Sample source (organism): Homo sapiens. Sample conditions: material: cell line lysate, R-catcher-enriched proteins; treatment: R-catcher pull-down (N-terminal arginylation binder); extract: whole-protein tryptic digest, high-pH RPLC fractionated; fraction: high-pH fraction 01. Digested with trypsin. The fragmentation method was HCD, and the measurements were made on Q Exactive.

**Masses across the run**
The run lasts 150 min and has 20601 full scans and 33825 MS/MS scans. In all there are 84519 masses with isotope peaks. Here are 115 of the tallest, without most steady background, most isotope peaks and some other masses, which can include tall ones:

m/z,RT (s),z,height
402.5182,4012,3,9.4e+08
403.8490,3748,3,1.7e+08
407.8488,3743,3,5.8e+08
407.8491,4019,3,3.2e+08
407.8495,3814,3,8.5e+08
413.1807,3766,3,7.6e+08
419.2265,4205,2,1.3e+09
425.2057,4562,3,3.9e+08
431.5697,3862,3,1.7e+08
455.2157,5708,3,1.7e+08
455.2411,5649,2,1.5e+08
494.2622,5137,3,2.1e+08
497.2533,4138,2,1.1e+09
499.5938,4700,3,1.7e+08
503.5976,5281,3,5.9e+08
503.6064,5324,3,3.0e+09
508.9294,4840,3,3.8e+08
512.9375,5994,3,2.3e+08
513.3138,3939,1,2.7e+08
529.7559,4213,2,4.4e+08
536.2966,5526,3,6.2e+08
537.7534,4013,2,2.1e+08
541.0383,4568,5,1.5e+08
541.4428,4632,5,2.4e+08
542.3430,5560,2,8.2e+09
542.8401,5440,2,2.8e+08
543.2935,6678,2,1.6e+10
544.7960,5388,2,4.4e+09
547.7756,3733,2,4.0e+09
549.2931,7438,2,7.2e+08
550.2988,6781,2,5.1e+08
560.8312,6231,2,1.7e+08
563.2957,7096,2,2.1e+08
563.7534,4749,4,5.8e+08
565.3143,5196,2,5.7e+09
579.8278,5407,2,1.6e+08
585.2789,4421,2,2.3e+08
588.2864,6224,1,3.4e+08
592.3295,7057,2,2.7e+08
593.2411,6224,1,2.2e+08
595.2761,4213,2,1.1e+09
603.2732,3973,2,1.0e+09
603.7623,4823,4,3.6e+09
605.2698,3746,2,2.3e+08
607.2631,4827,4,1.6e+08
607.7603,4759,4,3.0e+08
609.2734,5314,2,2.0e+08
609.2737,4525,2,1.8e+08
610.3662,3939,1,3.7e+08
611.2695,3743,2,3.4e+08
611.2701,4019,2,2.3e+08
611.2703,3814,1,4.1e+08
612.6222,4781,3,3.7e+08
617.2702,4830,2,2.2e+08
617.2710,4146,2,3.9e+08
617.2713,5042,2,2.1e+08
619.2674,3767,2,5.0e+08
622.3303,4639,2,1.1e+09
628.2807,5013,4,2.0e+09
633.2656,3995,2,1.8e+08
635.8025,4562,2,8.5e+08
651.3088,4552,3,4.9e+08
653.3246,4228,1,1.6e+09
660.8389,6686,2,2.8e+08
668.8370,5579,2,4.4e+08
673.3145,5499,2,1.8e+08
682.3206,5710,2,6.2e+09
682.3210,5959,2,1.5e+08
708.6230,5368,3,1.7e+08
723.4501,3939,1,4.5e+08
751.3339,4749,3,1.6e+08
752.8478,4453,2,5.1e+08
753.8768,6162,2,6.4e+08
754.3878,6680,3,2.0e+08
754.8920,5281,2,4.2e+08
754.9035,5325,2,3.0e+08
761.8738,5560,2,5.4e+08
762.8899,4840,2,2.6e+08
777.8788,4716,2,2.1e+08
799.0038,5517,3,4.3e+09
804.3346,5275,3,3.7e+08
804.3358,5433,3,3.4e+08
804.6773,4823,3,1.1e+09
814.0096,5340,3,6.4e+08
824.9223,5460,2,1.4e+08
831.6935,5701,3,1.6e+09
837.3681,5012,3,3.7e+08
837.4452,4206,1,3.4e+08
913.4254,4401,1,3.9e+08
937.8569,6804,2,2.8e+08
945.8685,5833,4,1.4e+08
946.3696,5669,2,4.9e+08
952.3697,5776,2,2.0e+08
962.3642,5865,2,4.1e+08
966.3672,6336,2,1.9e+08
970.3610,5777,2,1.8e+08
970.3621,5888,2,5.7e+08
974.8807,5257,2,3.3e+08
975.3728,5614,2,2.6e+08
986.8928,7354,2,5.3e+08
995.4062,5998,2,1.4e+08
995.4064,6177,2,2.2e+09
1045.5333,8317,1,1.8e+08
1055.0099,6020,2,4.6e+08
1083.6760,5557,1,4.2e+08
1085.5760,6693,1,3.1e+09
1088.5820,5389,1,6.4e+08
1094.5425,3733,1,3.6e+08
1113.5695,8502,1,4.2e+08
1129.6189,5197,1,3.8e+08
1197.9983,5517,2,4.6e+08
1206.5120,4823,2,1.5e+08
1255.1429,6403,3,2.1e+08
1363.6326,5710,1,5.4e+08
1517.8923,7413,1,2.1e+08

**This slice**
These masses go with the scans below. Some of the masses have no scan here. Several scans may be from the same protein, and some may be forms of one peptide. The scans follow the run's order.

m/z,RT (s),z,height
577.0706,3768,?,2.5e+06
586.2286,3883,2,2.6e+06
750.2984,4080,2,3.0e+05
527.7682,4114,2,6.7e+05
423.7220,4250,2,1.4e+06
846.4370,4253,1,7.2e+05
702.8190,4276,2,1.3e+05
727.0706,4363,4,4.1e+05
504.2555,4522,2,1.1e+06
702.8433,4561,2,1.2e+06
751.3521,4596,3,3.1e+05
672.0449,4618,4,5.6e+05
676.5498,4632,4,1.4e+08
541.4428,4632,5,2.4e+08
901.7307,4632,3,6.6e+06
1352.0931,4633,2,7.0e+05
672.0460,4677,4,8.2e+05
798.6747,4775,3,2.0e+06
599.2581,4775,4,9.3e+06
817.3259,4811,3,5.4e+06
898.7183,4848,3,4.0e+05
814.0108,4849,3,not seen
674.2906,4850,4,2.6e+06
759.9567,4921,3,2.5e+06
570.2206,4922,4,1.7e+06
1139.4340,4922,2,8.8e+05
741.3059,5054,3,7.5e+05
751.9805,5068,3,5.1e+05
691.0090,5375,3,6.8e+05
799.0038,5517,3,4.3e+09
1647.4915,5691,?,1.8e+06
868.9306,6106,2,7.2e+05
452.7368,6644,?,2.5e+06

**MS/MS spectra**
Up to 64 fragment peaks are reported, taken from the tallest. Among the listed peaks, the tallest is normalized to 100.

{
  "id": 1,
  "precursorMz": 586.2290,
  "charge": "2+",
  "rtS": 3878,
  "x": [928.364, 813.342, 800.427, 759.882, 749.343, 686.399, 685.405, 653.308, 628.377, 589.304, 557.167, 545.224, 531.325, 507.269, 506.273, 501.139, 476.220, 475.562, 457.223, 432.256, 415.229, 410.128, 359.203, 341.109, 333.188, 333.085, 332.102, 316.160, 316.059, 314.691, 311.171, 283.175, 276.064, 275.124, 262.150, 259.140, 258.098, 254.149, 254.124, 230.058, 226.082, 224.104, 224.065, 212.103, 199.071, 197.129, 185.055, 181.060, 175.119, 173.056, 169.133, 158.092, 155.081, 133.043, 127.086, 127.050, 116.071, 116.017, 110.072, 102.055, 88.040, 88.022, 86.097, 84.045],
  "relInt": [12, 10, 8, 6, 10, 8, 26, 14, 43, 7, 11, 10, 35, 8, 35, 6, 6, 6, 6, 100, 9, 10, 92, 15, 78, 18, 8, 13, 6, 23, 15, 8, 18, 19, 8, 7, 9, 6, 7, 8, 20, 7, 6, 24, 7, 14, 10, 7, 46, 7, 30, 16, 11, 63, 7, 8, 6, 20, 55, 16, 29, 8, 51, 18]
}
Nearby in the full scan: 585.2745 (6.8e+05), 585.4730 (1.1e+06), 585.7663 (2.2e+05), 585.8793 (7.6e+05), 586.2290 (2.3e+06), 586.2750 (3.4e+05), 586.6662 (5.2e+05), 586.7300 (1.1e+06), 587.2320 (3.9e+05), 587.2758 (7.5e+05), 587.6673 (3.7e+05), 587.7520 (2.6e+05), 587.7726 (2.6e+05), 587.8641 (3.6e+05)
Possible identities:
* ENDC[Carbamidomethyl]M[Oxidation]FPSR - very high
Source protein: Protein O-glucosyltransferase 1 (POGLUT1, Q8NBL1)
What each peak is: 175.119 y1 +R | 262.150 y2 +S | 359.203 y3 +P | 506.273 y4 +F | 653.308 y5 +M[Oxidation] | 813.342 y6 +C[Carbamidomethyl] | 928.364 y7 +D | 158.092 y1-17 | 749.343 y6-64 | 226.082 b2-18 | 341.109 b3-18 | 501.139 b4-18 | 102.055 a1 | 84.045 immonium E-18 | 88.040 immonium D | 133.043 immonium C(cam)

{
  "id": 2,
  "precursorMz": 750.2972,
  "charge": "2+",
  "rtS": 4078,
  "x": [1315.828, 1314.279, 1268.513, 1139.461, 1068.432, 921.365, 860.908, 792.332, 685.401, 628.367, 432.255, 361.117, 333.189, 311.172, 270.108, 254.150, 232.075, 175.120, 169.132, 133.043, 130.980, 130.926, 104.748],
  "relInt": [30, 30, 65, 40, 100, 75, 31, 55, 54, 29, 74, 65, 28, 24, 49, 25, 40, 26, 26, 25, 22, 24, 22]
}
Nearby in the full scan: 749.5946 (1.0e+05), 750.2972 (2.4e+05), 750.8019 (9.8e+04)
Possible identities:
* AC[Carbamidomethyl]EAFEAQEC[Carbamidomethyl]ER - very high
Source protein: Proline-serine-threonine phosphatase-interacting protein 2 (PSTPIP2, Q9H939)
What each peak is: 175.120 y1 +R | 792.332 y6 | 921.365 y7 +E | 1068.432 y8 +F | 1139.461 y9 +A | 1268.513 y10 +E | 232.075 b2 +AC[Carbamidomethyl] | 361.117 b3 +E | 133.043 immonium C(cam)

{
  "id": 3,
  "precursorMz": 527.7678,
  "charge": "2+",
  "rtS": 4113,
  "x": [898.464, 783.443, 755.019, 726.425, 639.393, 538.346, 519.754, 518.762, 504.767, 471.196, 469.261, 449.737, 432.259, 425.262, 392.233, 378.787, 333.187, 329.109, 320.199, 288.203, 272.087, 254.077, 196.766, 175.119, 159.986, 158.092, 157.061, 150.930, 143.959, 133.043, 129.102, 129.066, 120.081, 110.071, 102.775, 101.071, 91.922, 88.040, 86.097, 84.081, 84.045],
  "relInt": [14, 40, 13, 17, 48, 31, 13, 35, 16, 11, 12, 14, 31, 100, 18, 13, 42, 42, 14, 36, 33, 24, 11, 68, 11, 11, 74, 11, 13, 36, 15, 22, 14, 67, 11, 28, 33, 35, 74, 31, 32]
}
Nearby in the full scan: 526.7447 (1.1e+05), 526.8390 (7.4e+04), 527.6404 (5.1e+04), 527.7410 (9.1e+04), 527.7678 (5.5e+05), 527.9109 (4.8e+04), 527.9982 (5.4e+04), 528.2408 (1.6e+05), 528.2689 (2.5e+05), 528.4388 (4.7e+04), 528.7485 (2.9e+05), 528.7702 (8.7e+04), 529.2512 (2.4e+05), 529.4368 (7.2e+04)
Possible identities:
* [Formyl]-QDGSTIHIR - high
Source protein: Large ribosomal subunit protein mL55 (MRPL55, Q7Z7F7)
What each peak is: 175.119 y1 +R | 288.203 y2 +I | 425.262 y3 +H | 538.346 y4 +I | 639.393 y5 +T | 320.199 y5^2 | 726.425 y6 +S | 783.443 y7 +G | 449.737 y8^2 +D | 157.061 b1 +[Formyl]-Q | 272.087 b2 +D | 329.109 b3 +G | 158.092 y1-17 | 254.077 b2-18 | 129.066 a1 | 518.762 precursor-18^2 | 84.045 immonium Q-17 | 86.097 immonium L/I | 88.040 immonium D | 101.071 immonium Q | 110.071 immonium H

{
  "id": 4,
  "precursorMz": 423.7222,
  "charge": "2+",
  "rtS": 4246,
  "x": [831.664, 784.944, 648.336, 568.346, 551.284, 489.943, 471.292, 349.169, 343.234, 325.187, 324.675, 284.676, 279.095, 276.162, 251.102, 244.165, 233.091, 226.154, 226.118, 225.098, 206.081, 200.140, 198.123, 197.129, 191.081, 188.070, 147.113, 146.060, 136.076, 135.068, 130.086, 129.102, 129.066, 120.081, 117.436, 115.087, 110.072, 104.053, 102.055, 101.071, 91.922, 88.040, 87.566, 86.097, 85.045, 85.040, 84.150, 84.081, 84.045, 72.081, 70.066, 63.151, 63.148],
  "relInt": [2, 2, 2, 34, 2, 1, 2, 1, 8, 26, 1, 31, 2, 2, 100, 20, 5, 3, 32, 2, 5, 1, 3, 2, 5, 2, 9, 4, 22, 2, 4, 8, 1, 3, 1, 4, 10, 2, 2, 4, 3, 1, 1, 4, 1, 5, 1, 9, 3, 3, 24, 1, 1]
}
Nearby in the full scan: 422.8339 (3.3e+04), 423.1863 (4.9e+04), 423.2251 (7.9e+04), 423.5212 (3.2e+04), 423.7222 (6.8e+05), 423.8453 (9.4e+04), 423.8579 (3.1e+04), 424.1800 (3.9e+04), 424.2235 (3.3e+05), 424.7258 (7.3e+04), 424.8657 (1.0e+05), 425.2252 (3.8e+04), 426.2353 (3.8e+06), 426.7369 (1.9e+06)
Possible identities:
* DYPQVPK - very high
Source protein: Protein O-glucosyltransferase 1 (POGLUT1, Q8NBL1)
What each peak is: 147.113 y1 +K | 244.165 y2 +P | 343.234 y3 +V | 471.292 y4 +Q | 568.346 y5 +P | 284.676 y5^2 | 279.095 b2 +DY | 129.102 y1-18 | 130.086 y1-17 | 226.154 y2-18 | 276.162 y5-17^2 | 88.040 a1 | 251.102 a2 | 197.129 int VP | 198.123 int PQ-28 | 226.118 int PQ | 325.187 int PQV | 70.066 immonium P | 72.081 immonium V | 84.045 immonium Q-17 | 84.081 immonium K-17 | 101.071 immonium Q | 136.076 immonium Y

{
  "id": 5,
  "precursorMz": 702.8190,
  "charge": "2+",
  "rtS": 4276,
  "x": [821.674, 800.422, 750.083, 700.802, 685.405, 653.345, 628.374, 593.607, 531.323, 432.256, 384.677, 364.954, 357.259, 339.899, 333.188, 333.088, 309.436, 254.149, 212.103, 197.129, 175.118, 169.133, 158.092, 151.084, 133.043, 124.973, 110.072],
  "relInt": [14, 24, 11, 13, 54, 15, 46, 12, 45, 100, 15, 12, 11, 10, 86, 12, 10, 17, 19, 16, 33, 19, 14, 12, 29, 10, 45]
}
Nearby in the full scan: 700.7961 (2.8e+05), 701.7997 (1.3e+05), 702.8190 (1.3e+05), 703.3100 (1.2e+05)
Possible identities:
* IC[Carbamidomethyl]DGC[Carbamidomethyl]NGPVVGTR - very high
Source protein: Sequestosome-1 (SQSTM1, Q13501)
What each peak is: 175.118 y1 +R | 333.188 y3 +GT | 432.256 y4 +V | 531.323 y5 +V | 628.374 y6 +P | 685.405 y7 +G | 158.092 y1-17 | 169.133 int PV-28 | 197.129 int PV | 254.149 int GPV | 333.088 int C[Carbamidomethyl]DG | 133.043 immonium C(cam)

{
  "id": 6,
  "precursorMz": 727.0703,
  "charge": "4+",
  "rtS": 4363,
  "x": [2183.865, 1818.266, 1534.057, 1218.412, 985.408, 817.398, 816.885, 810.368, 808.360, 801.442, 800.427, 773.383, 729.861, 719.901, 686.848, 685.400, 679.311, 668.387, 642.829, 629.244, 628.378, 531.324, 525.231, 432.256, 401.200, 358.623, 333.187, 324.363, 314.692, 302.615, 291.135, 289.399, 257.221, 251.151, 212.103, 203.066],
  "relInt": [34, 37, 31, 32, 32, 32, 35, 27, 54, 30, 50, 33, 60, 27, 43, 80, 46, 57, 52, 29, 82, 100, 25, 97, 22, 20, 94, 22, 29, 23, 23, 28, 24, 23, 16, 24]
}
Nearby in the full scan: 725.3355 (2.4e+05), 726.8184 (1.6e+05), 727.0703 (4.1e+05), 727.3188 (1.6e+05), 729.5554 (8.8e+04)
Possible identities:
* LHNENAEM[Oxidation]DSDSSSSGTETDLHGSLRV at M+1 - high
Source protein: Ubiquitin-conjugating enzyme E2 Z (UBE2Z, Q9H832)
What each peak is: 531.324 y5 | 668.387 y6 +H | 333.187 y9^3 +TDL | 642.829 y12^2 +GTE | 729.861 y14^2 +SS | 773.383 y15^2 +S | 816.885 y16^2 +S | 251.151 b2 +LH | 679.311 b6 | 808.360 b7 +E

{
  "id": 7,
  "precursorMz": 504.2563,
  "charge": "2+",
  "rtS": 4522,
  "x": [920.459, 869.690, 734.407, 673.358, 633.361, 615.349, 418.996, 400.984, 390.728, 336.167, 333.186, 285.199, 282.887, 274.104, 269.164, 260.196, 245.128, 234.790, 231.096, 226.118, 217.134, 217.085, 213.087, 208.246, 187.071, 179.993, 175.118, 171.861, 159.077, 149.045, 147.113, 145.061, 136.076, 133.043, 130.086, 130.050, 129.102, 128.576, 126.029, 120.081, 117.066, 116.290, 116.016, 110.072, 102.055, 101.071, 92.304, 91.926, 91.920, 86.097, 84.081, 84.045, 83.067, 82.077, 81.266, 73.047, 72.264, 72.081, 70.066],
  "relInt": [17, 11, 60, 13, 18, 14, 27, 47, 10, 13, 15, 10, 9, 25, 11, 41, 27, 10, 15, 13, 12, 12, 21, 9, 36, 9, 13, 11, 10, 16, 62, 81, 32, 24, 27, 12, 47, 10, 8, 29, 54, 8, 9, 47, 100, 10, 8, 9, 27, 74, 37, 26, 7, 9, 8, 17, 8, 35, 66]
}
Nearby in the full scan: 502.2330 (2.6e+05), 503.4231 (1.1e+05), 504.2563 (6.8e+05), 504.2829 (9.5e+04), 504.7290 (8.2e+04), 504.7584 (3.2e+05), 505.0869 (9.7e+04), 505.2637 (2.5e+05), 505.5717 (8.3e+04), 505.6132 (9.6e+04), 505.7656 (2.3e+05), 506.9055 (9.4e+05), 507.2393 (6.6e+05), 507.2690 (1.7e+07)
Possible identities:
* SGETEPFLK - very high
Source protein: B-cell CLL/lymphoma 9-like protein (BCL9L, Q86UU0)
What each peak is: 147.113 y1 +K | 260.196 y2 +L | 633.361 y5 +EPF | 734.407 y6 +T | 145.061 b2 +SG | 274.104 b3 +E | 129.102 y1-18 | 130.086 y1-17 | 615.349 y5-18 | 117.066 a2 | 70.066 immonium P | 84.045 immonium E-18 | 84.081 immonium K-17 | 86.097 immonium L/I | 102.055 immonium E | 120.081 immonium F

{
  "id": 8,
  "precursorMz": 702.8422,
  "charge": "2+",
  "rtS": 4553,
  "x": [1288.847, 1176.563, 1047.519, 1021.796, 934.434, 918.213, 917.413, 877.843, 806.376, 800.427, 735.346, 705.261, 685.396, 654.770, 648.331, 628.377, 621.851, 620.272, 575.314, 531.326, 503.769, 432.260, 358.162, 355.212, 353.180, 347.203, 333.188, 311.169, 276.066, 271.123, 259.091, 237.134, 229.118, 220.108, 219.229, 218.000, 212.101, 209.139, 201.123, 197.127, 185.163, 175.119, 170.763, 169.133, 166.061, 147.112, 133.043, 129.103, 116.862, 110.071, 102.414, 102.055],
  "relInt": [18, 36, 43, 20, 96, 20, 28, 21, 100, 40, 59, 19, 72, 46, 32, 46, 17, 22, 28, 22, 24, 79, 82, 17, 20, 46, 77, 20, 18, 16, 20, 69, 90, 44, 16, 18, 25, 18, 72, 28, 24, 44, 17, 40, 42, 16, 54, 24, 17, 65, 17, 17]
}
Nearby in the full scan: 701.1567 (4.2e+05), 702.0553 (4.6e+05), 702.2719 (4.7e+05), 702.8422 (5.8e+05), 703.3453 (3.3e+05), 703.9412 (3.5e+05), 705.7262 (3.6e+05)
Possible identities:
* VEELQAC[Carbamidomethyl]VETAR - very high
Source protein: Nuclear mitotic apparatus protein 1 (NUMA1, Q14980)
What each peak is: 175.119 y1 +R | 347.203 y3 +TA | 575.314 y5 +VE | 735.346 y6 +C[Carbamidomethyl] | 806.376 y7 +A | 934.434 y8 +Q | 1047.519 y9 +L | 1176.563 y10 +E | 229.118 b2 +VE | 358.162 b3 +E | 917.413 y8-17 | 201.123 a2 | 102.055 immonium E | 133.043 immonium C(cam)

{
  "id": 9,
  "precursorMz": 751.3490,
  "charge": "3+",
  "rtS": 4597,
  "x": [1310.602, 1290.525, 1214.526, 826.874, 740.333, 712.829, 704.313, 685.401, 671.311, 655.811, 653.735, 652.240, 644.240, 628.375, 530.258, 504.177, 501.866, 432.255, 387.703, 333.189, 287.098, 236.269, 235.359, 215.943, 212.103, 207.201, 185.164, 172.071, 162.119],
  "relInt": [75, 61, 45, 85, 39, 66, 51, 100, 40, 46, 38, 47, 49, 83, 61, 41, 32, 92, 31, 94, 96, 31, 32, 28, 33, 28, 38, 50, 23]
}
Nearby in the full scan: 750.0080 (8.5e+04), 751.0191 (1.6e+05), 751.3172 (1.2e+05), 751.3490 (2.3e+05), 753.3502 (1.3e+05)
Possible identities:
* NGDLQALDNPEYHNASNGPPK at M+1 - high
Source protein: Receptor tyrosine-protein kinase erbB-4 (ERBB4, Q15303)
What each peak is: 1310.602 y12 | 655.811 y12^2 | 712.829 y13^2 +N | 172.071 b2 +NG | 287.098 b3 +D | 826.874 b15^2 | 704.313 y13-17^2

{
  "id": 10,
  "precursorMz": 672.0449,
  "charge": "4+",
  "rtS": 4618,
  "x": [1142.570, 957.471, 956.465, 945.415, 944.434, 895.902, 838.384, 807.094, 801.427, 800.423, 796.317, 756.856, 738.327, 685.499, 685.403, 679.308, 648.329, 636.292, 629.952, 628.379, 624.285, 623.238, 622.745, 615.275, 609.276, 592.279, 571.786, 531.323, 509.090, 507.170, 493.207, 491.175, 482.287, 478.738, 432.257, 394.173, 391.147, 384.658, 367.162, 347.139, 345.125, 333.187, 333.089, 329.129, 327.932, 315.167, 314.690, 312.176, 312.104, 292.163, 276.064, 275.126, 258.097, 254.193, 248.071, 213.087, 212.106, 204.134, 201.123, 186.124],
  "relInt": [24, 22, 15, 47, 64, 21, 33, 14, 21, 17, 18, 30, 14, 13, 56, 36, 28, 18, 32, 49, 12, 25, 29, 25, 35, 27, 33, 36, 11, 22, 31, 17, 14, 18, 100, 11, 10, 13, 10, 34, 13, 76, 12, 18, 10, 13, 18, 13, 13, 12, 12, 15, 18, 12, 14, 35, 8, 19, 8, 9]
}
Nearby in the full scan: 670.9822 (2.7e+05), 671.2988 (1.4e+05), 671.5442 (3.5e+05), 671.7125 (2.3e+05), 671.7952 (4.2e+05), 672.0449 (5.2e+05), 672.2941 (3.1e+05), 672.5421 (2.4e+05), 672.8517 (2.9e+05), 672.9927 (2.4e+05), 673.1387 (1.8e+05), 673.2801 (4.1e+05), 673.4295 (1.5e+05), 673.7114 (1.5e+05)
Possible identities:
* YKC[Carbamidomethyl]SVC[Carbamidomethyl]PDYD[Dehydrated]LC[Carbamidomethyl]SVC[Carbamidomethyl]EGKGLHR - low
Source protein: Sequestosome-1 (SQSTM1, Q13501), if the peptide is right
What each peak is: 312.176 y2 +HR | 482.287 y4 +GL | 204.134 y5^3 +K | 956.465 y8 +C[Carbamidomethyl]EG | 478.738 y8^2 | 1142.570 y10 +SV | 571.786 y10^2 | 756.856 y13^2 +D[Dehydrated]LC[Carbamidomethyl] | 838.384 y14^2 +Y | 895.902 y15^2 +D | 944.434 y16^2 +P | 629.952 y16^3 | 292.163 b2 +YK | 391.147 b6-17^2 | 315.167 int EGK | 329.129 int C[Carbamidomethyl]SV-18 | 347.139 int C[Carbamidomethyl]SV | 507.170 int C[Carbamidomethyl]SVC[Carbamidomethyl]

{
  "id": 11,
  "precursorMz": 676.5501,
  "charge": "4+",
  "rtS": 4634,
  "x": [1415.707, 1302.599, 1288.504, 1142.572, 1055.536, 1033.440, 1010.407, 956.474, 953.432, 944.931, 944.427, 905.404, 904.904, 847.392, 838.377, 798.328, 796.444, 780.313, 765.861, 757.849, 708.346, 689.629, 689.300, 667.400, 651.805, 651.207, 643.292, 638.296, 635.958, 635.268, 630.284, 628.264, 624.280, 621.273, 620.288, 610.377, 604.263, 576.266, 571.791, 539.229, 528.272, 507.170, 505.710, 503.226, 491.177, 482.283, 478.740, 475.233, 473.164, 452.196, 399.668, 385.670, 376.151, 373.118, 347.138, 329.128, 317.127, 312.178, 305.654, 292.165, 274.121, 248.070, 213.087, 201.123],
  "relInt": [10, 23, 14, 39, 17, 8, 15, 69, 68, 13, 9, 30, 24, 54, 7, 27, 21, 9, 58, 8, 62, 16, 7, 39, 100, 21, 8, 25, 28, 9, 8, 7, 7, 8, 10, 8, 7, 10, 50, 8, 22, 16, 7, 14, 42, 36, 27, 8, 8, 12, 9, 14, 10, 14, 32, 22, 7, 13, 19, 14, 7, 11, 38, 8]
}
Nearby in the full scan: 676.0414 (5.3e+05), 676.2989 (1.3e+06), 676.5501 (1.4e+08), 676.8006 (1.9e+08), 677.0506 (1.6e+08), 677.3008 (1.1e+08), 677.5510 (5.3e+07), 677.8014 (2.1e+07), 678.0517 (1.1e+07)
Possible identities:
* YKC[Carbamidomethyl]SVC[Carbamidomethyl]PDYDLC[Carbamidomethyl]SVC[Carbamidomethyl]EGKGLHR - very high
Source protein: Sequestosome-1 (SQSTM1, Q13501)
What each peak is: 312.178 y2 +HR | 482.283 y4 +GL | 610.377 y5 +K | 667.400 y6 +G | 796.444 y7 +E | 956.474 y8 +C[Carbamidomethyl] | 478.740 y8^2 | 1055.536 y9 +V | 528.272 y9^2 | 1142.572 y10 +S | 571.791 y10^2 | 1302.599 y11 +C[Carbamidomethyl] | 651.805 y11^2 | 708.346 y12^2 +L | 765.861 y13^2 +D | 847.392 y14^2 +Y | 904.904 y15^2 +D | 953.432 y16^2 +P | 635.958 y16^3 | 1033.440 y17^2 +C[Carbamidomethyl] | 689.300 y17^3 | 292.165 b2 +YK | 452.196 b3 +C[Carbamidomethyl] | 539.229 b4 +S | 638.296 b5 +V | 798.328 b6 +C[Carbamidomethyl] | 399.668 b6^2 | 1010.407 b8 +PD | 505.710 b8^2 | 1288.504 b10 +YD | 643.292 y11-17^2 | 944.427 y16-18^2 | 620.288 b5-18 | 621.273 b5-17 | 780.313 b6-18 | 213.087 int PD | 248.070 int C[Carbamidomethyl]S | 274.121 int LC[Carbamidomethyl] | 329.128 int C[Carbamidomethyl]SV-18 | 347.138 int C[Carbamidomethyl]SV | 373.118 int C[Carbamidomethyl]PD | 376.151 int PDY | 475.233 int KC[Carbamidomethyl]SV | 491.177 int PDYD | 507.170 int C[Carbamidomethyl]SVC[Carbamidomethyl] | 604.263 int PDYDL | 689.629 y17^3 iso1 | 905.404 y15^2 iso1 | 944.931 y16-18^2 iso1

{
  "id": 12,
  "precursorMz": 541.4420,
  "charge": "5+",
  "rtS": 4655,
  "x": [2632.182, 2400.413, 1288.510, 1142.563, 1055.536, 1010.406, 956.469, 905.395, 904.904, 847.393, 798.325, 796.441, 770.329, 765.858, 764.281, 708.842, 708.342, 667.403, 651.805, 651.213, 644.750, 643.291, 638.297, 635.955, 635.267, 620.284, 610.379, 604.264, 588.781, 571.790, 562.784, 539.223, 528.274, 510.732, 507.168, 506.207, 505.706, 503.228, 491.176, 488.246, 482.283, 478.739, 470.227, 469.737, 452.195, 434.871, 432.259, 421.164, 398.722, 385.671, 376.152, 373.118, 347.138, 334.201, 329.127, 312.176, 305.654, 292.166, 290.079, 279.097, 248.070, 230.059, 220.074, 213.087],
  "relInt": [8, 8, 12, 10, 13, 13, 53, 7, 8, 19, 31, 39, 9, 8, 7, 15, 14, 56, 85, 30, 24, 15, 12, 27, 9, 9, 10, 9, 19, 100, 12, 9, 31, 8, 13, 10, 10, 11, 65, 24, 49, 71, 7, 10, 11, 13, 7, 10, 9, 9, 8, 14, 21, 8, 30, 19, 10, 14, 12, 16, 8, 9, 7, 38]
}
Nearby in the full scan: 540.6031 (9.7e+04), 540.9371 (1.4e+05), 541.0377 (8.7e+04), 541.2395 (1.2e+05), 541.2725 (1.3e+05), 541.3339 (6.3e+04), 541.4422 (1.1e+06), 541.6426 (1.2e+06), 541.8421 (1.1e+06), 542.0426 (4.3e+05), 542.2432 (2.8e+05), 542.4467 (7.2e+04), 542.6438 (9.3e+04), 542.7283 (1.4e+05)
Same neutral mass as scan 11, at another charge and at about the same time. Recurring here: scan 11's y10, y10^2, y11^2, y12^2, y13^2, y14^2, y15^2 and y16^3.
Possible identities:
* YKC[Carbamidomethyl]SVC[Carbamidomethyl]PDYDLC[Carbamidomethyl]SVC[Carbamidomethyl]EGKGLHR - very high
Source protein: Sequestosome-1 (SQSTM1, Q13501)
What each peak is: 312.176 y2 +HR | 482.283 y4 +GL | 610.379 y5 +K | 667.403 y6 +G | 334.201 y6^2 | 796.441 y7 +E | 398.722 y7^2 | 956.469 y8 +C[Carbamidomethyl] | 478.739 y8^2 | 1055.536 y9 +V | 528.274 y9^2 | 1142.563 y10 +S | 571.790 y10^2 | 651.805 y11^2 +C[Carbamidomethyl] | 434.871 y11^3 | 708.342 y12^2 +L | 765.858 y13^2 +D | 847.393 y14^2 +Y | 904.904 y15^2 +D | 635.955 y16^3 +P | 292.166 b2 +YK | 452.195 b3 +C[Carbamidomethyl] | 539.223 b4 +S | 638.297 b5 +V | 798.325 b6 +C[Carbamidomethyl] | 1010.406 b8 +PD | 505.706 b8^2 | 1288.510 b10 +YD | 644.750 b10^2 | 469.737 y8-18^2 | 470.227 y8-17^2 | 562.784 y10-18^2 | 643.291 y11-17^2 | 620.284 b5-18 | 770.329 a6 | 213.087 int PD | 220.074 int C[Carbamidomethyl]S-28 | 230.059 int C[Carbamidomethyl]S-18 | 248.070 int C[Carbamidomethyl]S | 279.097 int DY | 290.079 int C[Carbamidomethyl]E | 329.127 int C[Carbamidomethyl]SV-18 | 347.138 int C[Carbamidomethyl]SV | 373.118 int C[Carbamidomethyl]PD | 376.152 int PDY | 491.176 int PDYD | 507.168 int C[Carbamidomethyl]SVC[Carbamidomethyl] | 604.264 int PDYDL | 506.207 b8^2 iso1 | 708.842 y12^2 iso1

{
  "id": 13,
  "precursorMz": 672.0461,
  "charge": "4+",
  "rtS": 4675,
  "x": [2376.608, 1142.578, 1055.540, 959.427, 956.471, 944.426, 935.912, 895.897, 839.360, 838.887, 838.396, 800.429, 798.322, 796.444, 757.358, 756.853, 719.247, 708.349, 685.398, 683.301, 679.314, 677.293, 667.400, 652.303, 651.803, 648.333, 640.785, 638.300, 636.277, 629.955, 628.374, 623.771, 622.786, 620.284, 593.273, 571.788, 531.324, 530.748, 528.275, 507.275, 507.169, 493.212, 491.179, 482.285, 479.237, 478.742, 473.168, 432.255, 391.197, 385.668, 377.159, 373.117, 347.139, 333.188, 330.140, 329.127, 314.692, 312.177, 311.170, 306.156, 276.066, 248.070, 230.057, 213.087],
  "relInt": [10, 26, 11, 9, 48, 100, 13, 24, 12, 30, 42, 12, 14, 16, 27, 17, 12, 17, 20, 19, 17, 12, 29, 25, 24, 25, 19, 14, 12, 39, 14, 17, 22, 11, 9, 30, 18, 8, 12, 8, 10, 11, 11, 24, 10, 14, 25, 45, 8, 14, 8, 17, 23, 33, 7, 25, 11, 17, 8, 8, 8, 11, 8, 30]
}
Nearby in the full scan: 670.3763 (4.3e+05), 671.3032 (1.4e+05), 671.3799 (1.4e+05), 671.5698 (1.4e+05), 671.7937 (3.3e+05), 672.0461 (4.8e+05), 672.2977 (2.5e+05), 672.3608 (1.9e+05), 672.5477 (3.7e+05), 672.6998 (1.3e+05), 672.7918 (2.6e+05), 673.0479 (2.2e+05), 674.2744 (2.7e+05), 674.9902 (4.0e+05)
Relative to scan 11, this peptide measures about 18.02 Da lighter. Recurring here: scan 11's y8, y8^2, y9, y9^2, y10, y10^2, y11^2 and y12^2. Shifted by that mass, divided by the ion's charge: scan 11's y13^2 to 756.853, y14^2 to 838.396, y15^2 to 895.897, y16^2 to 944.426, y16^3 to 629.955.
Possible identities:
* YKC[Carbamidomethyl]SVC[Carbamidomethyl]PDYD[Dehydrated]LC[Carbamidomethyl]SVC[Carbamidomethyl]EGKGLHR - high
Source protein: Sequestosome-1 (SQSTM1, Q13501)
What each peak is: 312.177 y2 +HR | 482.285 y4 +GL | 667.400 y6 +GK | 796.444 y7 +E | 956.471 y8 +C[Carbamidomethyl] | 478.742 y8^2 | 1055.540 y9 +V | 528.275 y9^2 | 1142.578 y10 +S | 571.788 y10^2 | 651.803 y11^2 +C[Carbamidomethyl] | 708.349 y12^2 +L | 756.853 y13^2 +D[Dehydrated] | 838.396 y14^2 +Y | 895.897 y15^2 +D | 944.426 y16^2 +P | 629.955 y16^3 | 683.301 y17^3 +C[Carbamidomethyl] | 638.300 b5 | 798.322 b6 +C[Carbamidomethyl] | 935.912 y16-17^2 | 620.284 b5-18 | 213.087 int PD | 248.070 int C[Carbamidomethyl]S | 329.127 int C[Carbamidomethyl]SV-18 | 347.139 int C[Carbamidomethyl]SV | 373.117 int C[Carbamidomethyl]PD | 473.168 int PDYD[Dehydrated] | 507.169 int C[Carbamidomethyl]SVC[Carbamidomethyl] | 652.303 y11^2 iso1 | 757.358 y13^2 iso1

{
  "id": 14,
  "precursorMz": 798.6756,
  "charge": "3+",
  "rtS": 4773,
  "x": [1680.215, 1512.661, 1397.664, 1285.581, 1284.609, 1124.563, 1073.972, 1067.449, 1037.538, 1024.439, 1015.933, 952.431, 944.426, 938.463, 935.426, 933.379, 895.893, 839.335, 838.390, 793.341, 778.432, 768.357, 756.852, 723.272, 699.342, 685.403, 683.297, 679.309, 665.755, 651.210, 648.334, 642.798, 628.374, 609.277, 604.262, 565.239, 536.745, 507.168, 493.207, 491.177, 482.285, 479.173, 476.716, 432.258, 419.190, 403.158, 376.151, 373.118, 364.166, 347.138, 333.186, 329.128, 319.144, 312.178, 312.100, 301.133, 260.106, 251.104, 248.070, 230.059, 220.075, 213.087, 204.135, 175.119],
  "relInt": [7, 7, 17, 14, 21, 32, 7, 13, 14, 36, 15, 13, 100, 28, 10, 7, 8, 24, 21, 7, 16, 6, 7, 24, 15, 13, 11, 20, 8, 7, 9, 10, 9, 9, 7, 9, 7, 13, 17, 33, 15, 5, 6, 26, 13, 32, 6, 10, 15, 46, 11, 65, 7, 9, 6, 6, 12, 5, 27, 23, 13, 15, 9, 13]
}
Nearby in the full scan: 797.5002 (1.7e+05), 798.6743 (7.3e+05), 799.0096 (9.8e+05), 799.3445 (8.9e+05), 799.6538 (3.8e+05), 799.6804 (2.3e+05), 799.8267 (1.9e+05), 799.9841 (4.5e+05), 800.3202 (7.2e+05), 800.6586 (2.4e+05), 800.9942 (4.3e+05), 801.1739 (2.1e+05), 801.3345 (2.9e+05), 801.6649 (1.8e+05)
Against scan 13, this peptide measures about 291.15 Da lighter. Recurring here: that scan's y2, y4, y13^2, y14^2, y15^2, y16^2 and y17^3. Moved by the same mass: scan 13's b6 to 507.168 (b4 here).
Possible identities:
* C[Carbamidomethyl]SVC[Carbamidomethyl]PDYDLC[Carbamidomethyl]SVC[Carbamidomethyl]E[Dehydrated]GKGLHR - high
Source protein: Sequestosome-1 (SQSTM1, Q13501)
What each peak is: 175.119 y1 +R | 312.178 y2 +H | 482.285 y4 +GL | 778.432 y7 +E[Dehydrated]GK | 938.463 y8 +C[Carbamidomethyl] | 1037.538 y9 +V | 1124.563 y10 +S | 1284.609 y11 +C[Carbamidomethyl] | 642.798 y11^2 | 1397.664 y12 +L | 699.342 y12^2 | 756.852 y13^2 +D | 838.390 y14^2 +Y | 895.893 y15^2 +D | 944.426 y16^2 +P | 1024.439 y17^2 +C[Carbamidomethyl] | 683.297 y17^3 | 1073.972 y18^2 +V | 248.070 b2 +C[Carbamidomethyl]S | 347.138 b3 +V | 507.168 b4 +C[Carbamidomethyl] | 935.426 y16-18^2 | 1015.933 y17-17^2 | 230.059 b2-18 | 329.128 b3-18 | 220.075 a2 | 319.144 a3 | 479.173 a4 | 213.087 int PD | 260.106 int VC[Carbamidomethyl] | 373.118 int C[Carbamidomethyl]PD | 376.151 int PDY | 491.177 int PDYD | 604.262 int PDYDL

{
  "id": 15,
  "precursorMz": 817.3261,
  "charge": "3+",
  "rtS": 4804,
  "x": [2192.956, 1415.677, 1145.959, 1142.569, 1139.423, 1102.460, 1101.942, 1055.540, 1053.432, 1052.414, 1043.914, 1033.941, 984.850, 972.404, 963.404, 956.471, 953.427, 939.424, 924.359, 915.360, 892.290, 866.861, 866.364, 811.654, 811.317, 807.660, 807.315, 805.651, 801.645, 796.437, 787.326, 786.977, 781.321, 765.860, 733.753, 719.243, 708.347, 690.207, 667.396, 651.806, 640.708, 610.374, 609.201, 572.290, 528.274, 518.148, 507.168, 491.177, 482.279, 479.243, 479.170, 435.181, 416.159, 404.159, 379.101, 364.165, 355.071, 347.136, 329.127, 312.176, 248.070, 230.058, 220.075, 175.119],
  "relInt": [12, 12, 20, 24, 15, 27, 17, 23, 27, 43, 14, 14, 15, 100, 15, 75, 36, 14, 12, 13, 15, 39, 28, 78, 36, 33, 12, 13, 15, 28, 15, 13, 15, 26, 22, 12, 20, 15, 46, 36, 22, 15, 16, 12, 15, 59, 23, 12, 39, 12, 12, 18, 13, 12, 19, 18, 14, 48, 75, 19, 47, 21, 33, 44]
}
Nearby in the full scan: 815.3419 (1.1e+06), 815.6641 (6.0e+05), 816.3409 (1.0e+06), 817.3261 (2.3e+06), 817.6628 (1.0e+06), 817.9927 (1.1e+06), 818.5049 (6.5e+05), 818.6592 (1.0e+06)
Possible identities: not identified

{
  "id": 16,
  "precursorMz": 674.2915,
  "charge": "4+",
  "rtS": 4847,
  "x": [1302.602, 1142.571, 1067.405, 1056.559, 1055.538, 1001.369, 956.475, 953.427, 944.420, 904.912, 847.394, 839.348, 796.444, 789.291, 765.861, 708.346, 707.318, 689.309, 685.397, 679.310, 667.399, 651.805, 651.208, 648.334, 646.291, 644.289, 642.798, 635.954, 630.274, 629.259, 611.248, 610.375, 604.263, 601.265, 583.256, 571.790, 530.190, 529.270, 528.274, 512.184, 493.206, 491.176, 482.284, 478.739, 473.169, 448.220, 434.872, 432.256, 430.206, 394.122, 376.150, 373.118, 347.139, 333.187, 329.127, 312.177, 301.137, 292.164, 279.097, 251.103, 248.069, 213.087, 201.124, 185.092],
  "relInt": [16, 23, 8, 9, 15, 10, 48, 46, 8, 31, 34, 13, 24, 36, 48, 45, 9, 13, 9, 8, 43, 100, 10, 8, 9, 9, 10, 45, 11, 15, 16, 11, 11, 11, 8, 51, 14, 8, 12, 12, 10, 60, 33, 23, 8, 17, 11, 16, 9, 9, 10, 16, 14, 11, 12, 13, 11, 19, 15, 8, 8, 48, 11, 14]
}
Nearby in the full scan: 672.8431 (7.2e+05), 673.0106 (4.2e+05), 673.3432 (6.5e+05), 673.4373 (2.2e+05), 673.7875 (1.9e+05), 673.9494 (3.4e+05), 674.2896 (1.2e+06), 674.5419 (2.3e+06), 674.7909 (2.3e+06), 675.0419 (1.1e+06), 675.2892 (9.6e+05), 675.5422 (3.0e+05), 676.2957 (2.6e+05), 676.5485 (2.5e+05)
Relative to scan 11, this peptide measures about 9.03 Da lighter. Shared peaks include that scan's y11, y11^2, y12^2, y13^2, y14^2, y15^2, y16^2 and y16^3. Shifted by that mass: that scan's b4 to 530.190, b5 to 629.259, b6 to 789.291, b8 to 1001.369.
Possible identities:
* YKC[Trioxidation]SVC[Carbamidomethyl]PDYDLC[Carbamidomethyl]SVC[Carbamidomethyl]EGKGLHR - high
Source protein: Sequestosome-1 (SQSTM1, Q13501)
What each peak is: 312.177 y2 +HR | 482.284 y4 +GL | 610.375 y5 +K | 667.399 y6 +G | 796.444 y7 +E | 956.475 y8 +C[Carbamidomethyl] | 478.739 y8^2 | 1055.538 y9 +V | 528.274 y9^2 | 1142.571 y10 +S | 571.790 y10^2 | 1302.602 y11 +C[Carbamidomethyl] | 651.805 y11^2 | 434.872 y11^3 | 708.346 y12^2 +L | 765.861 y13^2 +D | 847.394 y14^2 +Y | 904.912 y15^2 +D | 953.427 y16^2 +P | 635.954 y16^3 | 292.164 b2 +YK | 530.190 b4 +C[Trioxidation]S | 629.259 b5 +V | 789.291 b6 +C[Carbamidomethyl] | 1001.369 b8 +PD | 642.798 y11-18^2 | 944.420 y16-18^2 | 512.184 b4-18 | 611.248 b5-18 | 601.265 a5 | 185.092 int PD-28 | 213.087 int PD | 248.069 int C[Carbamidomethyl]S | 251.103 int DY-28 | 279.097 int DY | 329.127 int SVC[Carbamidomethyl]-18 | 347.139 int SVC[Carbamidomethyl] | 373.118 int C[Carbamidomethyl]PD | 376.150 int PDY | 394.122 int DYD | 491.176 int PDYD | 604.263 int PDYDL

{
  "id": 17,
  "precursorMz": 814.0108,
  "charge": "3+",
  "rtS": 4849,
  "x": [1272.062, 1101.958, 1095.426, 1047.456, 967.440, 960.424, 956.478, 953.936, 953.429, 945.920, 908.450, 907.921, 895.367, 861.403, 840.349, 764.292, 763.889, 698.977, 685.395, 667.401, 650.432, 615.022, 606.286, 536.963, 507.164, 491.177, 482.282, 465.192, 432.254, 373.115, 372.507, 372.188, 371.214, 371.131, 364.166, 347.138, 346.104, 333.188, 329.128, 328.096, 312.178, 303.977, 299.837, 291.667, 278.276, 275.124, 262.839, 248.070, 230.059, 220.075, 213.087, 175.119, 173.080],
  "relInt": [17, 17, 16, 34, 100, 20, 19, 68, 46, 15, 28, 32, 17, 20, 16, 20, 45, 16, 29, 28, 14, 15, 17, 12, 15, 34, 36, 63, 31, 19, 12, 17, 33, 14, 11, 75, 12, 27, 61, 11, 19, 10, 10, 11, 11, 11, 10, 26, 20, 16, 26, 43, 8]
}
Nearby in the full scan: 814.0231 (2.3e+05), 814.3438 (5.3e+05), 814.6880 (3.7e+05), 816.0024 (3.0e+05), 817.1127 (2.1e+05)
Possible identities:
* C[Carbamidomethyl]SVC[Carbamidomethyl]PDYDLC[Carbamidomethyl]S[Formyl]VC[Carbamidomethyl]EGKGLHR - very low
Source protein: Sequestosome-1 (SQSTM1, Q13501), if the peptide is right
What each peak is: 175.119 y1 +R | 312.178 y2 +H | 482.282 y4 +GL | 667.401 y6 +GK | 956.478 y8 +C[Carbamidomethyl]E | 967.440 y16^2 | 1047.456 y17^2 +C[Carbamidomethyl] | 248.070 b2 +C[Carbamidomethyl]S | 347.138 b3 +V | 507.164 b4 +C[Carbamidomethyl] | 230.059 b2-18 | 329.128 b3-18 | 220.075 a2 | 372.188 int EGKG | 373.115 int C[Carbamidomethyl]PD | 491.177 int PDYD | 764.292 int PDYDLC[Carbamidomethyl]

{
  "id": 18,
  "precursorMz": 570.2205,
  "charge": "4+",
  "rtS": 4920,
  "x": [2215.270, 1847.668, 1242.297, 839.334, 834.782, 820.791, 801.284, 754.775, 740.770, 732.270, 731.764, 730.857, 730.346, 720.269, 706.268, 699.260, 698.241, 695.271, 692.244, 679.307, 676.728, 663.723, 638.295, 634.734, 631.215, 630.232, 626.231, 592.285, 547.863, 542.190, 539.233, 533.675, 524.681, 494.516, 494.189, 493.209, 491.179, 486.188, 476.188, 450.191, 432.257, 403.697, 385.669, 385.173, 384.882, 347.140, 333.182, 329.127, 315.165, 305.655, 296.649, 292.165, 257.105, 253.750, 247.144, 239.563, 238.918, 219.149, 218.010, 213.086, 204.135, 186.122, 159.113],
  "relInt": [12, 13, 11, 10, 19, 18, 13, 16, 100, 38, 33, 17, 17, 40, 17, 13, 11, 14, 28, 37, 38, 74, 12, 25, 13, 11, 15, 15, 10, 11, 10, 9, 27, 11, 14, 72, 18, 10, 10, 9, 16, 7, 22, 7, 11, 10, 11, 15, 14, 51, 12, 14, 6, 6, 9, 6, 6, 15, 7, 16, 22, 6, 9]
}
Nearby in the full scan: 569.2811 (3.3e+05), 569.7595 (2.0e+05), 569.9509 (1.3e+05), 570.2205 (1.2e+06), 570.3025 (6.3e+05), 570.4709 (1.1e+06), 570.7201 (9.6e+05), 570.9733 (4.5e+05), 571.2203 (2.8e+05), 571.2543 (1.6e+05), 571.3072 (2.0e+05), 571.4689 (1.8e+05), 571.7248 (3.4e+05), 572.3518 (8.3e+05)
Compared with scan 11, the neutral mass is about 425.32 Da lighter. Recurring here: that scan's b2, b4 and b5. Shifted by that mass, divided by the ion's charge: that scan's y14^2 to 634.734 (y10^2 here), y15^2 to 692.244 (y11^2 here), y16^2 to 740.770 (y12^2 here), y17^2 to 820.791 (y13^2 here).
Possible identities:
* YKC[Carbamidomethyl]SVC[Carbamidomethyl]PDYDLC[Carbamidomethyl]SVC[Carbamidomethyl]EGK plus a calcium ion in place of two protons (+37.947 Da), site not determined - high
Source protein: Sequestosome-1 (SQSTM1, Q13501)
What each peak is: 204.135 y2 +GK | 333.182 y3 +E | 493.209 y4 +C[Carbamidomethyl] | 592.285 y5 +V | 679.307 y6 +S | 839.334 y7 +C[Carbamidomethyl] | 634.734 y10^2 +YD[Cation:Ca]L | 692.244 y11^2 +D | 740.770 y12^2 +P | 820.791 y13^2 +C[Carbamidomethyl] | 292.165 b2 +YK | 539.233 b4 +C[Carbamidomethyl]S | 638.295 b5 +V | 663.723 b10^2 | 720.269 b11^2 +L | 186.122 y2-18 | 315.165 y3-18 | 476.188 y4-17 | 626.231 y10-17^2 | 731.764 y12-18^2 | 732.270 y12-17^2 | 834.782 b13-18^2 | 213.086 int PD | 329.127 int C[Carbamidomethyl]SV-18 | 347.140 int C[Carbamidomethyl]SV

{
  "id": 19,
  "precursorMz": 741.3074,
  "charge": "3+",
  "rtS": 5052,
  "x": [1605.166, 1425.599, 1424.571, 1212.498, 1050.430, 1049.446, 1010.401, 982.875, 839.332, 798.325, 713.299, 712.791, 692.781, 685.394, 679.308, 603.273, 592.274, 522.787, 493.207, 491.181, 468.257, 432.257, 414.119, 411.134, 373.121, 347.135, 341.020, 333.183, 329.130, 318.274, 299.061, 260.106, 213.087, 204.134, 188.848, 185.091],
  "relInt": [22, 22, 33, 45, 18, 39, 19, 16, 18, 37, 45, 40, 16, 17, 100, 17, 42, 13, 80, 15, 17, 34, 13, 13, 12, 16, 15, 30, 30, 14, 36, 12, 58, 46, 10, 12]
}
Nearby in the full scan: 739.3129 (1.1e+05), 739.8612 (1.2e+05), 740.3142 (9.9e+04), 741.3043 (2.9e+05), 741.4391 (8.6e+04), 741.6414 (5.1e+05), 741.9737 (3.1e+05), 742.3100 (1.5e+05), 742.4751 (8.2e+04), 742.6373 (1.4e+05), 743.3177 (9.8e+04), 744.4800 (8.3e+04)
Relative to scan 13, this peptide measures about 463.25 Da lighter. Recurring here: that scan's b6. Shifted by that mass, divided by the ion's charge: that scan's y7 to 333.183 (y3 here), y8 to 493.207 (y4 here), y9 to 592.274 (y5 here), y10 to 679.308 (y6 here), y16^2 to 712.791 (y12^2 here).
Possible identities:
* YKC[Carbamidomethyl]SVC[Carbamidomethyl]PDYD[Dehydrated]LC[Carbamidomethyl]SVC[Carbamidomethyl]EGK - high
Source protein: Sequestosome-1 (SQSTM1, Q13501)
What each peak is: 204.134 y2 +GK | 333.183 y3 +E | 493.207 y4 +C[Carbamidomethyl] | 592.274 y5 +V | 679.308 y6 +S | 839.332 y7 +C[Carbamidomethyl] | 1049.446 y9 +D[Dehydrated]L | 1212.498 y10 +Y | 1424.571 y12 +PD | 712.791 y12^2 | 798.325 b6 | 1010.401 b8 +PD | 185.091 int PD-28 | 213.087 int PD | 260.106 int VC[Carbamidomethyl] | 347.135 int C[Carbamidomethyl]SV | 713.299 y12^2 iso1

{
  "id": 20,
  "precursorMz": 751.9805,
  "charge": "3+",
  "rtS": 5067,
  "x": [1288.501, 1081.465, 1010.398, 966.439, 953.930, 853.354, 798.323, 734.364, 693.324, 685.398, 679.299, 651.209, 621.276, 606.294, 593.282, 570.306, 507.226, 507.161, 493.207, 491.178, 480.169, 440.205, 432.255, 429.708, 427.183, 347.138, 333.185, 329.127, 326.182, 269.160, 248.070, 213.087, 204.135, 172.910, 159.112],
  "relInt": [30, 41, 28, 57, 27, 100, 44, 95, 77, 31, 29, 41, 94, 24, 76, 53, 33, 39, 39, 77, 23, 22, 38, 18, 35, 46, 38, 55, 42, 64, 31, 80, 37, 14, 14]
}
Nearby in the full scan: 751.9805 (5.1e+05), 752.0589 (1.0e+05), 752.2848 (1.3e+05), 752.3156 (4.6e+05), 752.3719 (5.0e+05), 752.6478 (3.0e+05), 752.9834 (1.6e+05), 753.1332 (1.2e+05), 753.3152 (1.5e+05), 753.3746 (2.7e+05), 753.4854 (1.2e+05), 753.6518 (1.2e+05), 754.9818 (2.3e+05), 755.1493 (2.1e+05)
Compared with scan 19, the neutral mass is about 32.02 Da heavier. The peaks in common include scan 19's b6, b8 and y2. Moved by the same mass: scan 19's y9 to 1081.465.
Possible identities:
* YKC[Carbamidomethyl]SVC[Carbamidomethyl]PDYDLC[Carbamidomethyl]SVC[Carbamidomethyl]E[Methyl]GK - high
Source protein: Sequestosome-1 (SQSTM1, Q13501)
What each peak is: 204.135 y2 +GK | 507.226 y4 +C[Carbamidomethyl]E[Methyl] | 606.294 y5 +V | 693.324 y6 +S | 853.354 y7 +C[Carbamidomethyl] | 427.183 y7^2 | 966.439 y8 +L | 1081.465 y9 +D | 798.323 b6 | 1010.398 b8 +PD | 1288.501 b10 +YD | 621.276 b5-17 | 329.127 int C[Carbamidomethyl]SV-18 | 347.138 int C[Carbamidomethyl]SV | 491.178 int PDYD

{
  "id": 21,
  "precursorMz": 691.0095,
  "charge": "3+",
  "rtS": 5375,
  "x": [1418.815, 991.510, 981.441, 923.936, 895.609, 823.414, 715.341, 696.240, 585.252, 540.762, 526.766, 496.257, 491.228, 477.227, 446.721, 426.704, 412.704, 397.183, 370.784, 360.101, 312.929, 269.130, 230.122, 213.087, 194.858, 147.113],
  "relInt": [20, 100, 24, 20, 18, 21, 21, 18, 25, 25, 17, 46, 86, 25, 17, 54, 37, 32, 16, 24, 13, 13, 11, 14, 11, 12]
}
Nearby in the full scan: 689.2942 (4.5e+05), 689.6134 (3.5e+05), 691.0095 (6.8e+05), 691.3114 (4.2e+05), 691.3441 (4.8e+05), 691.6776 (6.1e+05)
Possible identities:
* STHEFLHEVPAASEEIFK - high
Source protein: Vacuolar protein sorting-associated protein 16 homolog (VPS16, Q9H269)
What each peak is: 147.113 y1 +K | 823.414 y7 | 991.510 y9 +PA | 496.257 y9^2 | 715.341 b6 | 426.704 b7^2 +H | 981.441 b8 +E | 491.228 b8^2 | 540.762 b9^2 +V | 585.252 int PAASEE

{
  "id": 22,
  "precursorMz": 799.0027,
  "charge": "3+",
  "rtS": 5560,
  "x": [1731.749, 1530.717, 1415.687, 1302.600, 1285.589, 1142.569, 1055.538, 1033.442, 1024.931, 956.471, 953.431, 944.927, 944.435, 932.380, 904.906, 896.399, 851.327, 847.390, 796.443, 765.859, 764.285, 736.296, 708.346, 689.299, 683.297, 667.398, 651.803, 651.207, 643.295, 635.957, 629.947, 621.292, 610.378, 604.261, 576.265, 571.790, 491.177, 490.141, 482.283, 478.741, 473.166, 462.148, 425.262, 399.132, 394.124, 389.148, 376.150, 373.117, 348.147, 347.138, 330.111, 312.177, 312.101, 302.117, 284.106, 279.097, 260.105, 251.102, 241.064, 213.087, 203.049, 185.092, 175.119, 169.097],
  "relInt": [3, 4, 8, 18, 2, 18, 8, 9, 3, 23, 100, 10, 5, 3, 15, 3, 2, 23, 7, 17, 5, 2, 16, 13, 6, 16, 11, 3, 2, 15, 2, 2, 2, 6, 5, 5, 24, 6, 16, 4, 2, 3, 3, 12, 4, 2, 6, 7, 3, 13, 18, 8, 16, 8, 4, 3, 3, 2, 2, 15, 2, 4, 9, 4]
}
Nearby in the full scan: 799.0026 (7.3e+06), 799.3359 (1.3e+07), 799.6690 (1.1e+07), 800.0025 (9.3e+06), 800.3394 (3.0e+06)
Relative to scan 14, the neutral mass is about 0.98 Da heavier. Recurring here: scan 14's y1, y2 and y4.
Possible identities:
* C[Pyro-carbamidomethyl]SVC[Carbamidomethyl]PDYDLC[Carbamidomethyl]SVC[Carbamidomethyl]EGKGLHR - moderate
Source protein: Sequestosome-1 (SQSTM1, Q13501), if the peptide is right
What each peak is: 175.119 y1 +R | 312.177 y2 +H | 425.262 y3 +L | 482.283 y4 +G | 610.378 y5 +K | 667.398 y6 +G | 796.443 y7 +E | 956.471 y8 +C[Carbamidomethyl] | 478.741 y8^2 | 1055.538 y9 +V | 1142.569 y10 +S | 571.790 y10^2 | 1302.600 y11 +C[Carbamidomethyl] | 651.803 y11^2 | 1415.687 y12 +L | 708.346 y12^2 | 1530.717 y13 +D | 765.859 y13^2 | 847.390 y14^2 +Y | 904.906 y15^2 +D | 953.431 y16^2 +P | 1033.442 y17^2 +C[Carbamidomethyl] | 689.299 y17^3 | 330.111 b3 +C[Pyro-carbamidomethyl]SV | 490.141 b4 +C[Carbamidomethyl] | 643.295 y11-17^2 | 896.399 y15-17^2 | 1024.931 y17-17^2 | 312.101 b3-18 | 203.049 a2 | 302.117 a3 | 462.148 a4 | 185.092 int PD-28 | 213.087 int PD | 251.102 int DY-28 | 260.105 int VC[Carbamidomethyl] | 279.097 int DY | 347.138 int SVC[Carbamidomethyl] | 373.117 int C[Carbamidomethyl]PD | 376.150 int PDY | 389.148 int DLC[Carbamidomethyl] | 394.124 int DYD | 491.177 int PDYD | 604.261 int PDYDL | 764.285 int PDYDLC[Carbamidomethyl]

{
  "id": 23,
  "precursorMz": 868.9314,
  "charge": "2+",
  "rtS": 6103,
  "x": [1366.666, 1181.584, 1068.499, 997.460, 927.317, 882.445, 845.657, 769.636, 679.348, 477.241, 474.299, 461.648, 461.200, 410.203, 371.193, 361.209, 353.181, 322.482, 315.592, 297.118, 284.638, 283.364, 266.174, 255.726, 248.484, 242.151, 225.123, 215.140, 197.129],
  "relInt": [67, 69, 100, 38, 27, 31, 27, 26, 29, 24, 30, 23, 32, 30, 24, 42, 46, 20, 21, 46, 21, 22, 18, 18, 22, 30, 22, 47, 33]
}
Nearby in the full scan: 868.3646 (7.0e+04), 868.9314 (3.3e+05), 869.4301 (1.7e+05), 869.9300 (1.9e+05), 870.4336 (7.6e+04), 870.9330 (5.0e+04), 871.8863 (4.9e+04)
Possible identities:
* ELQGQLADYNMLVDK - very high
Source protein: Intraflagellar transport protein 74 homolog (IFT74, Q96LB3)
What each peak is: 361.209 y3 +VDK | 474.299 y4 +L | 882.445 y7 +YNM | 997.460 y8 +D | 1068.499 y9 +A | 1181.584 y10 +L | 1366.666 y12 +GQ | 371.193 b3 +ELQ | 225.123 b2-18 | 353.181 b3-18 | 410.203 b4-18 | 215.140 a2 | 242.151 int LQ

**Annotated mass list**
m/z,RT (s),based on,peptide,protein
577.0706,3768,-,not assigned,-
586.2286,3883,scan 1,ENDC[Carbamidomethyl]M[Oxidation]FPSR,POGLUT1
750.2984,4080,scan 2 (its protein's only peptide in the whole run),AC[Carbamidomethyl]EAFEAQEC[Carbamidomethyl]ER,PSTPIP2 (rests on one peptide)
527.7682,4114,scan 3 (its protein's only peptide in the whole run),[Formyl]-QDGSTIHIR,MRPL55 (rests on one peptide)
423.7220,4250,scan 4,DYPQVPK,POGLUT1
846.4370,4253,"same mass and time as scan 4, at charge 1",DYPQVPK,POGLUT1
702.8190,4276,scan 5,IC[Carbamidomethyl]DGC[Carbamidomethyl]NGPVVGTR,SQSTM1
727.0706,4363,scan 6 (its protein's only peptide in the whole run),LHNENAEM[Oxidation]DSDSSSSGTETDLHGSLRV at M+1,UBE2Z (rests on one peptide)
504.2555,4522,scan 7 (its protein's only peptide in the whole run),SGETEPFLK,BCL9L (rests on one peptide)
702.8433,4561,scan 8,VEELQAC[Carbamidomethyl]VETAR,NUMA1
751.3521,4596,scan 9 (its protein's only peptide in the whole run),NGDLQALDNPEYHNASNGPPK at M+1,ERBB4 (rests on one peptide)
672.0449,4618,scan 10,YKC[Carbamidomethyl]SVC[Carbamidomethyl]PDYD[Dehydrated]LC[Carbamidomethyl]SVC[Carbamidomethyl]EGKGLHR (only a guess),"SQSTM1, if the peptide is right"
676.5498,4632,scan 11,YKC[Carbamidomethyl]SVC[Carbamidomethyl]PDYDLC[Carbamidomethyl]SVC[Carbamidomethyl]EGKGLHR,SQSTM1
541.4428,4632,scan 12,YKC[Carbamidomethyl]SVC[Carbamidomethyl]PDYDLC[Carbamidomethyl]SVC[Carbamidomethyl]EGKGLHR,SQSTM1
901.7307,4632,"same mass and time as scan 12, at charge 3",YKC[Carbamidomethyl]SVC[Carbamidomethyl]PDYDLC[Carbamidomethyl]SVC[Carbamidomethyl]EGKGLHR,SQSTM1
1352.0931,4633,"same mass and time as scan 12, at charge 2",YKC[Carbamidomethyl]SVC[Carbamidomethyl]PDYDLC[Carbamidomethyl]SVC[Carbamidomethyl]EGKGLHR,SQSTM1
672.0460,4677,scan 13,YKC[Carbamidomethyl]SVC[Carbamidomethyl]PDYD[Dehydrated]LC[Carbamidomethyl]SVC[Carbamidomethyl]EGKGLHR,SQSTM1
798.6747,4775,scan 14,C[Carbamidomethyl]SVC[Carbamidomethyl]PDYDLC[Carbamidomethyl]SVC[Carbamidomethyl]E[Dehydrated]GKGLHR,SQSTM1
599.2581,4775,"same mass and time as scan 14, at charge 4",C[Carbamidomethyl]SVC[Carbamidomethyl]PDYDLC[Carbamidomethyl]SVC[Carbamidomethyl]E[Dehydrated]GKGLHR,SQSTM1
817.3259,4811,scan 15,not assigned,-
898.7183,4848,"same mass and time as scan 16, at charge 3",YKC[Trioxidation]SVC[Carbamidomethyl]PDYDLC[Carbamidomethyl]SVC[Carbamidomethyl]EGKGLHR,SQSTM1
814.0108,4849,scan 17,C[Carbamidomethyl]SVC[Carbamidomethyl]PDYDLC[Carbamidomethyl]S[Formyl]VC[Carbamidomethyl]EGKGLHR (only a guess),"SQSTM1, if the peptide is right"
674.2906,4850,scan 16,YKC[Trioxidation]SVC[Carbamidomethyl]PDYDLC[Carbamidomethyl]SVC[Carbamidomethyl]EGKGLHR,SQSTM1
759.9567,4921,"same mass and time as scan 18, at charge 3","YKC[Carbamidomethyl]SVC[Carbamidomethyl]PDYDLC[Carbamidomethyl]SVC[Carbamidomethyl]EGK, carrying a calcium ion in place of two protons (+37.947 Da) at an undetermined site",SQSTM1
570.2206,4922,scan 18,"YKC[Carbamidomethyl]SVC[Carbamidomethyl]PDYDLC[Carbamidomethyl]SVC[Carbamidomethyl]EGK, carrying a calcium ion in place of two protons (+37.947 Da) at an undetermined site",SQSTM1
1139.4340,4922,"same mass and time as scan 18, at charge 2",YKC[Carbamidomethyl]SVC[Carbamidomethyl]PDYDLC[Carbamidomethyl]SVC[Carbamidomethyl]EGK with a calcium ion in place of two protons (+37.947 Da); the site is not settled,SQSTM1
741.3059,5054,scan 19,YKC[Carbamidomethyl]SVC[Carbamidomethyl]PDYD[Dehydrated]LC[Carbamidomethyl]SVC[Carbamidomethyl]EGK,SQSTM1
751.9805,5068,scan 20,YKC[Carbamidomethyl]SVC[Carbamidomethyl]PDYDLC[Carbamidomethyl]SVC[Carbamidomethyl]E[Methyl]GK,SQSTM1
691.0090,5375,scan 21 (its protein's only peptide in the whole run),STHEFLHEVPAASEEIFK,VPS16 (rests on one peptide)
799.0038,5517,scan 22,C[Pyro-carbamidomethyl]SVC[Carbamidomethyl]PDYDLC[Carbamidomethyl]SVC[Carbamidomethyl]EGKGLHR (uncertain),"SQSTM1, if the peptide is right"
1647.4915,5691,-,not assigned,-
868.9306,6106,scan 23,ELQGQLADYNMLVDK,IFT74
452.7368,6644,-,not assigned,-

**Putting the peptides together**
- Scans 1 and 4: 2 peptides of Protein O-glucosyltransferase 1 (POGLUT1, Q8NBL1). These scans cover residues 99-107 and 133-139 of its 392 residues.
- Scans 5, 11, 12, 13, 14, 16, 18, 19 and 20: 4 peptides of Sequestosome-1 (SQSTM1, Q13501). These scans cover residues 127-161 of its 440 residues. Scans 10, 17 and 22 may belong here too.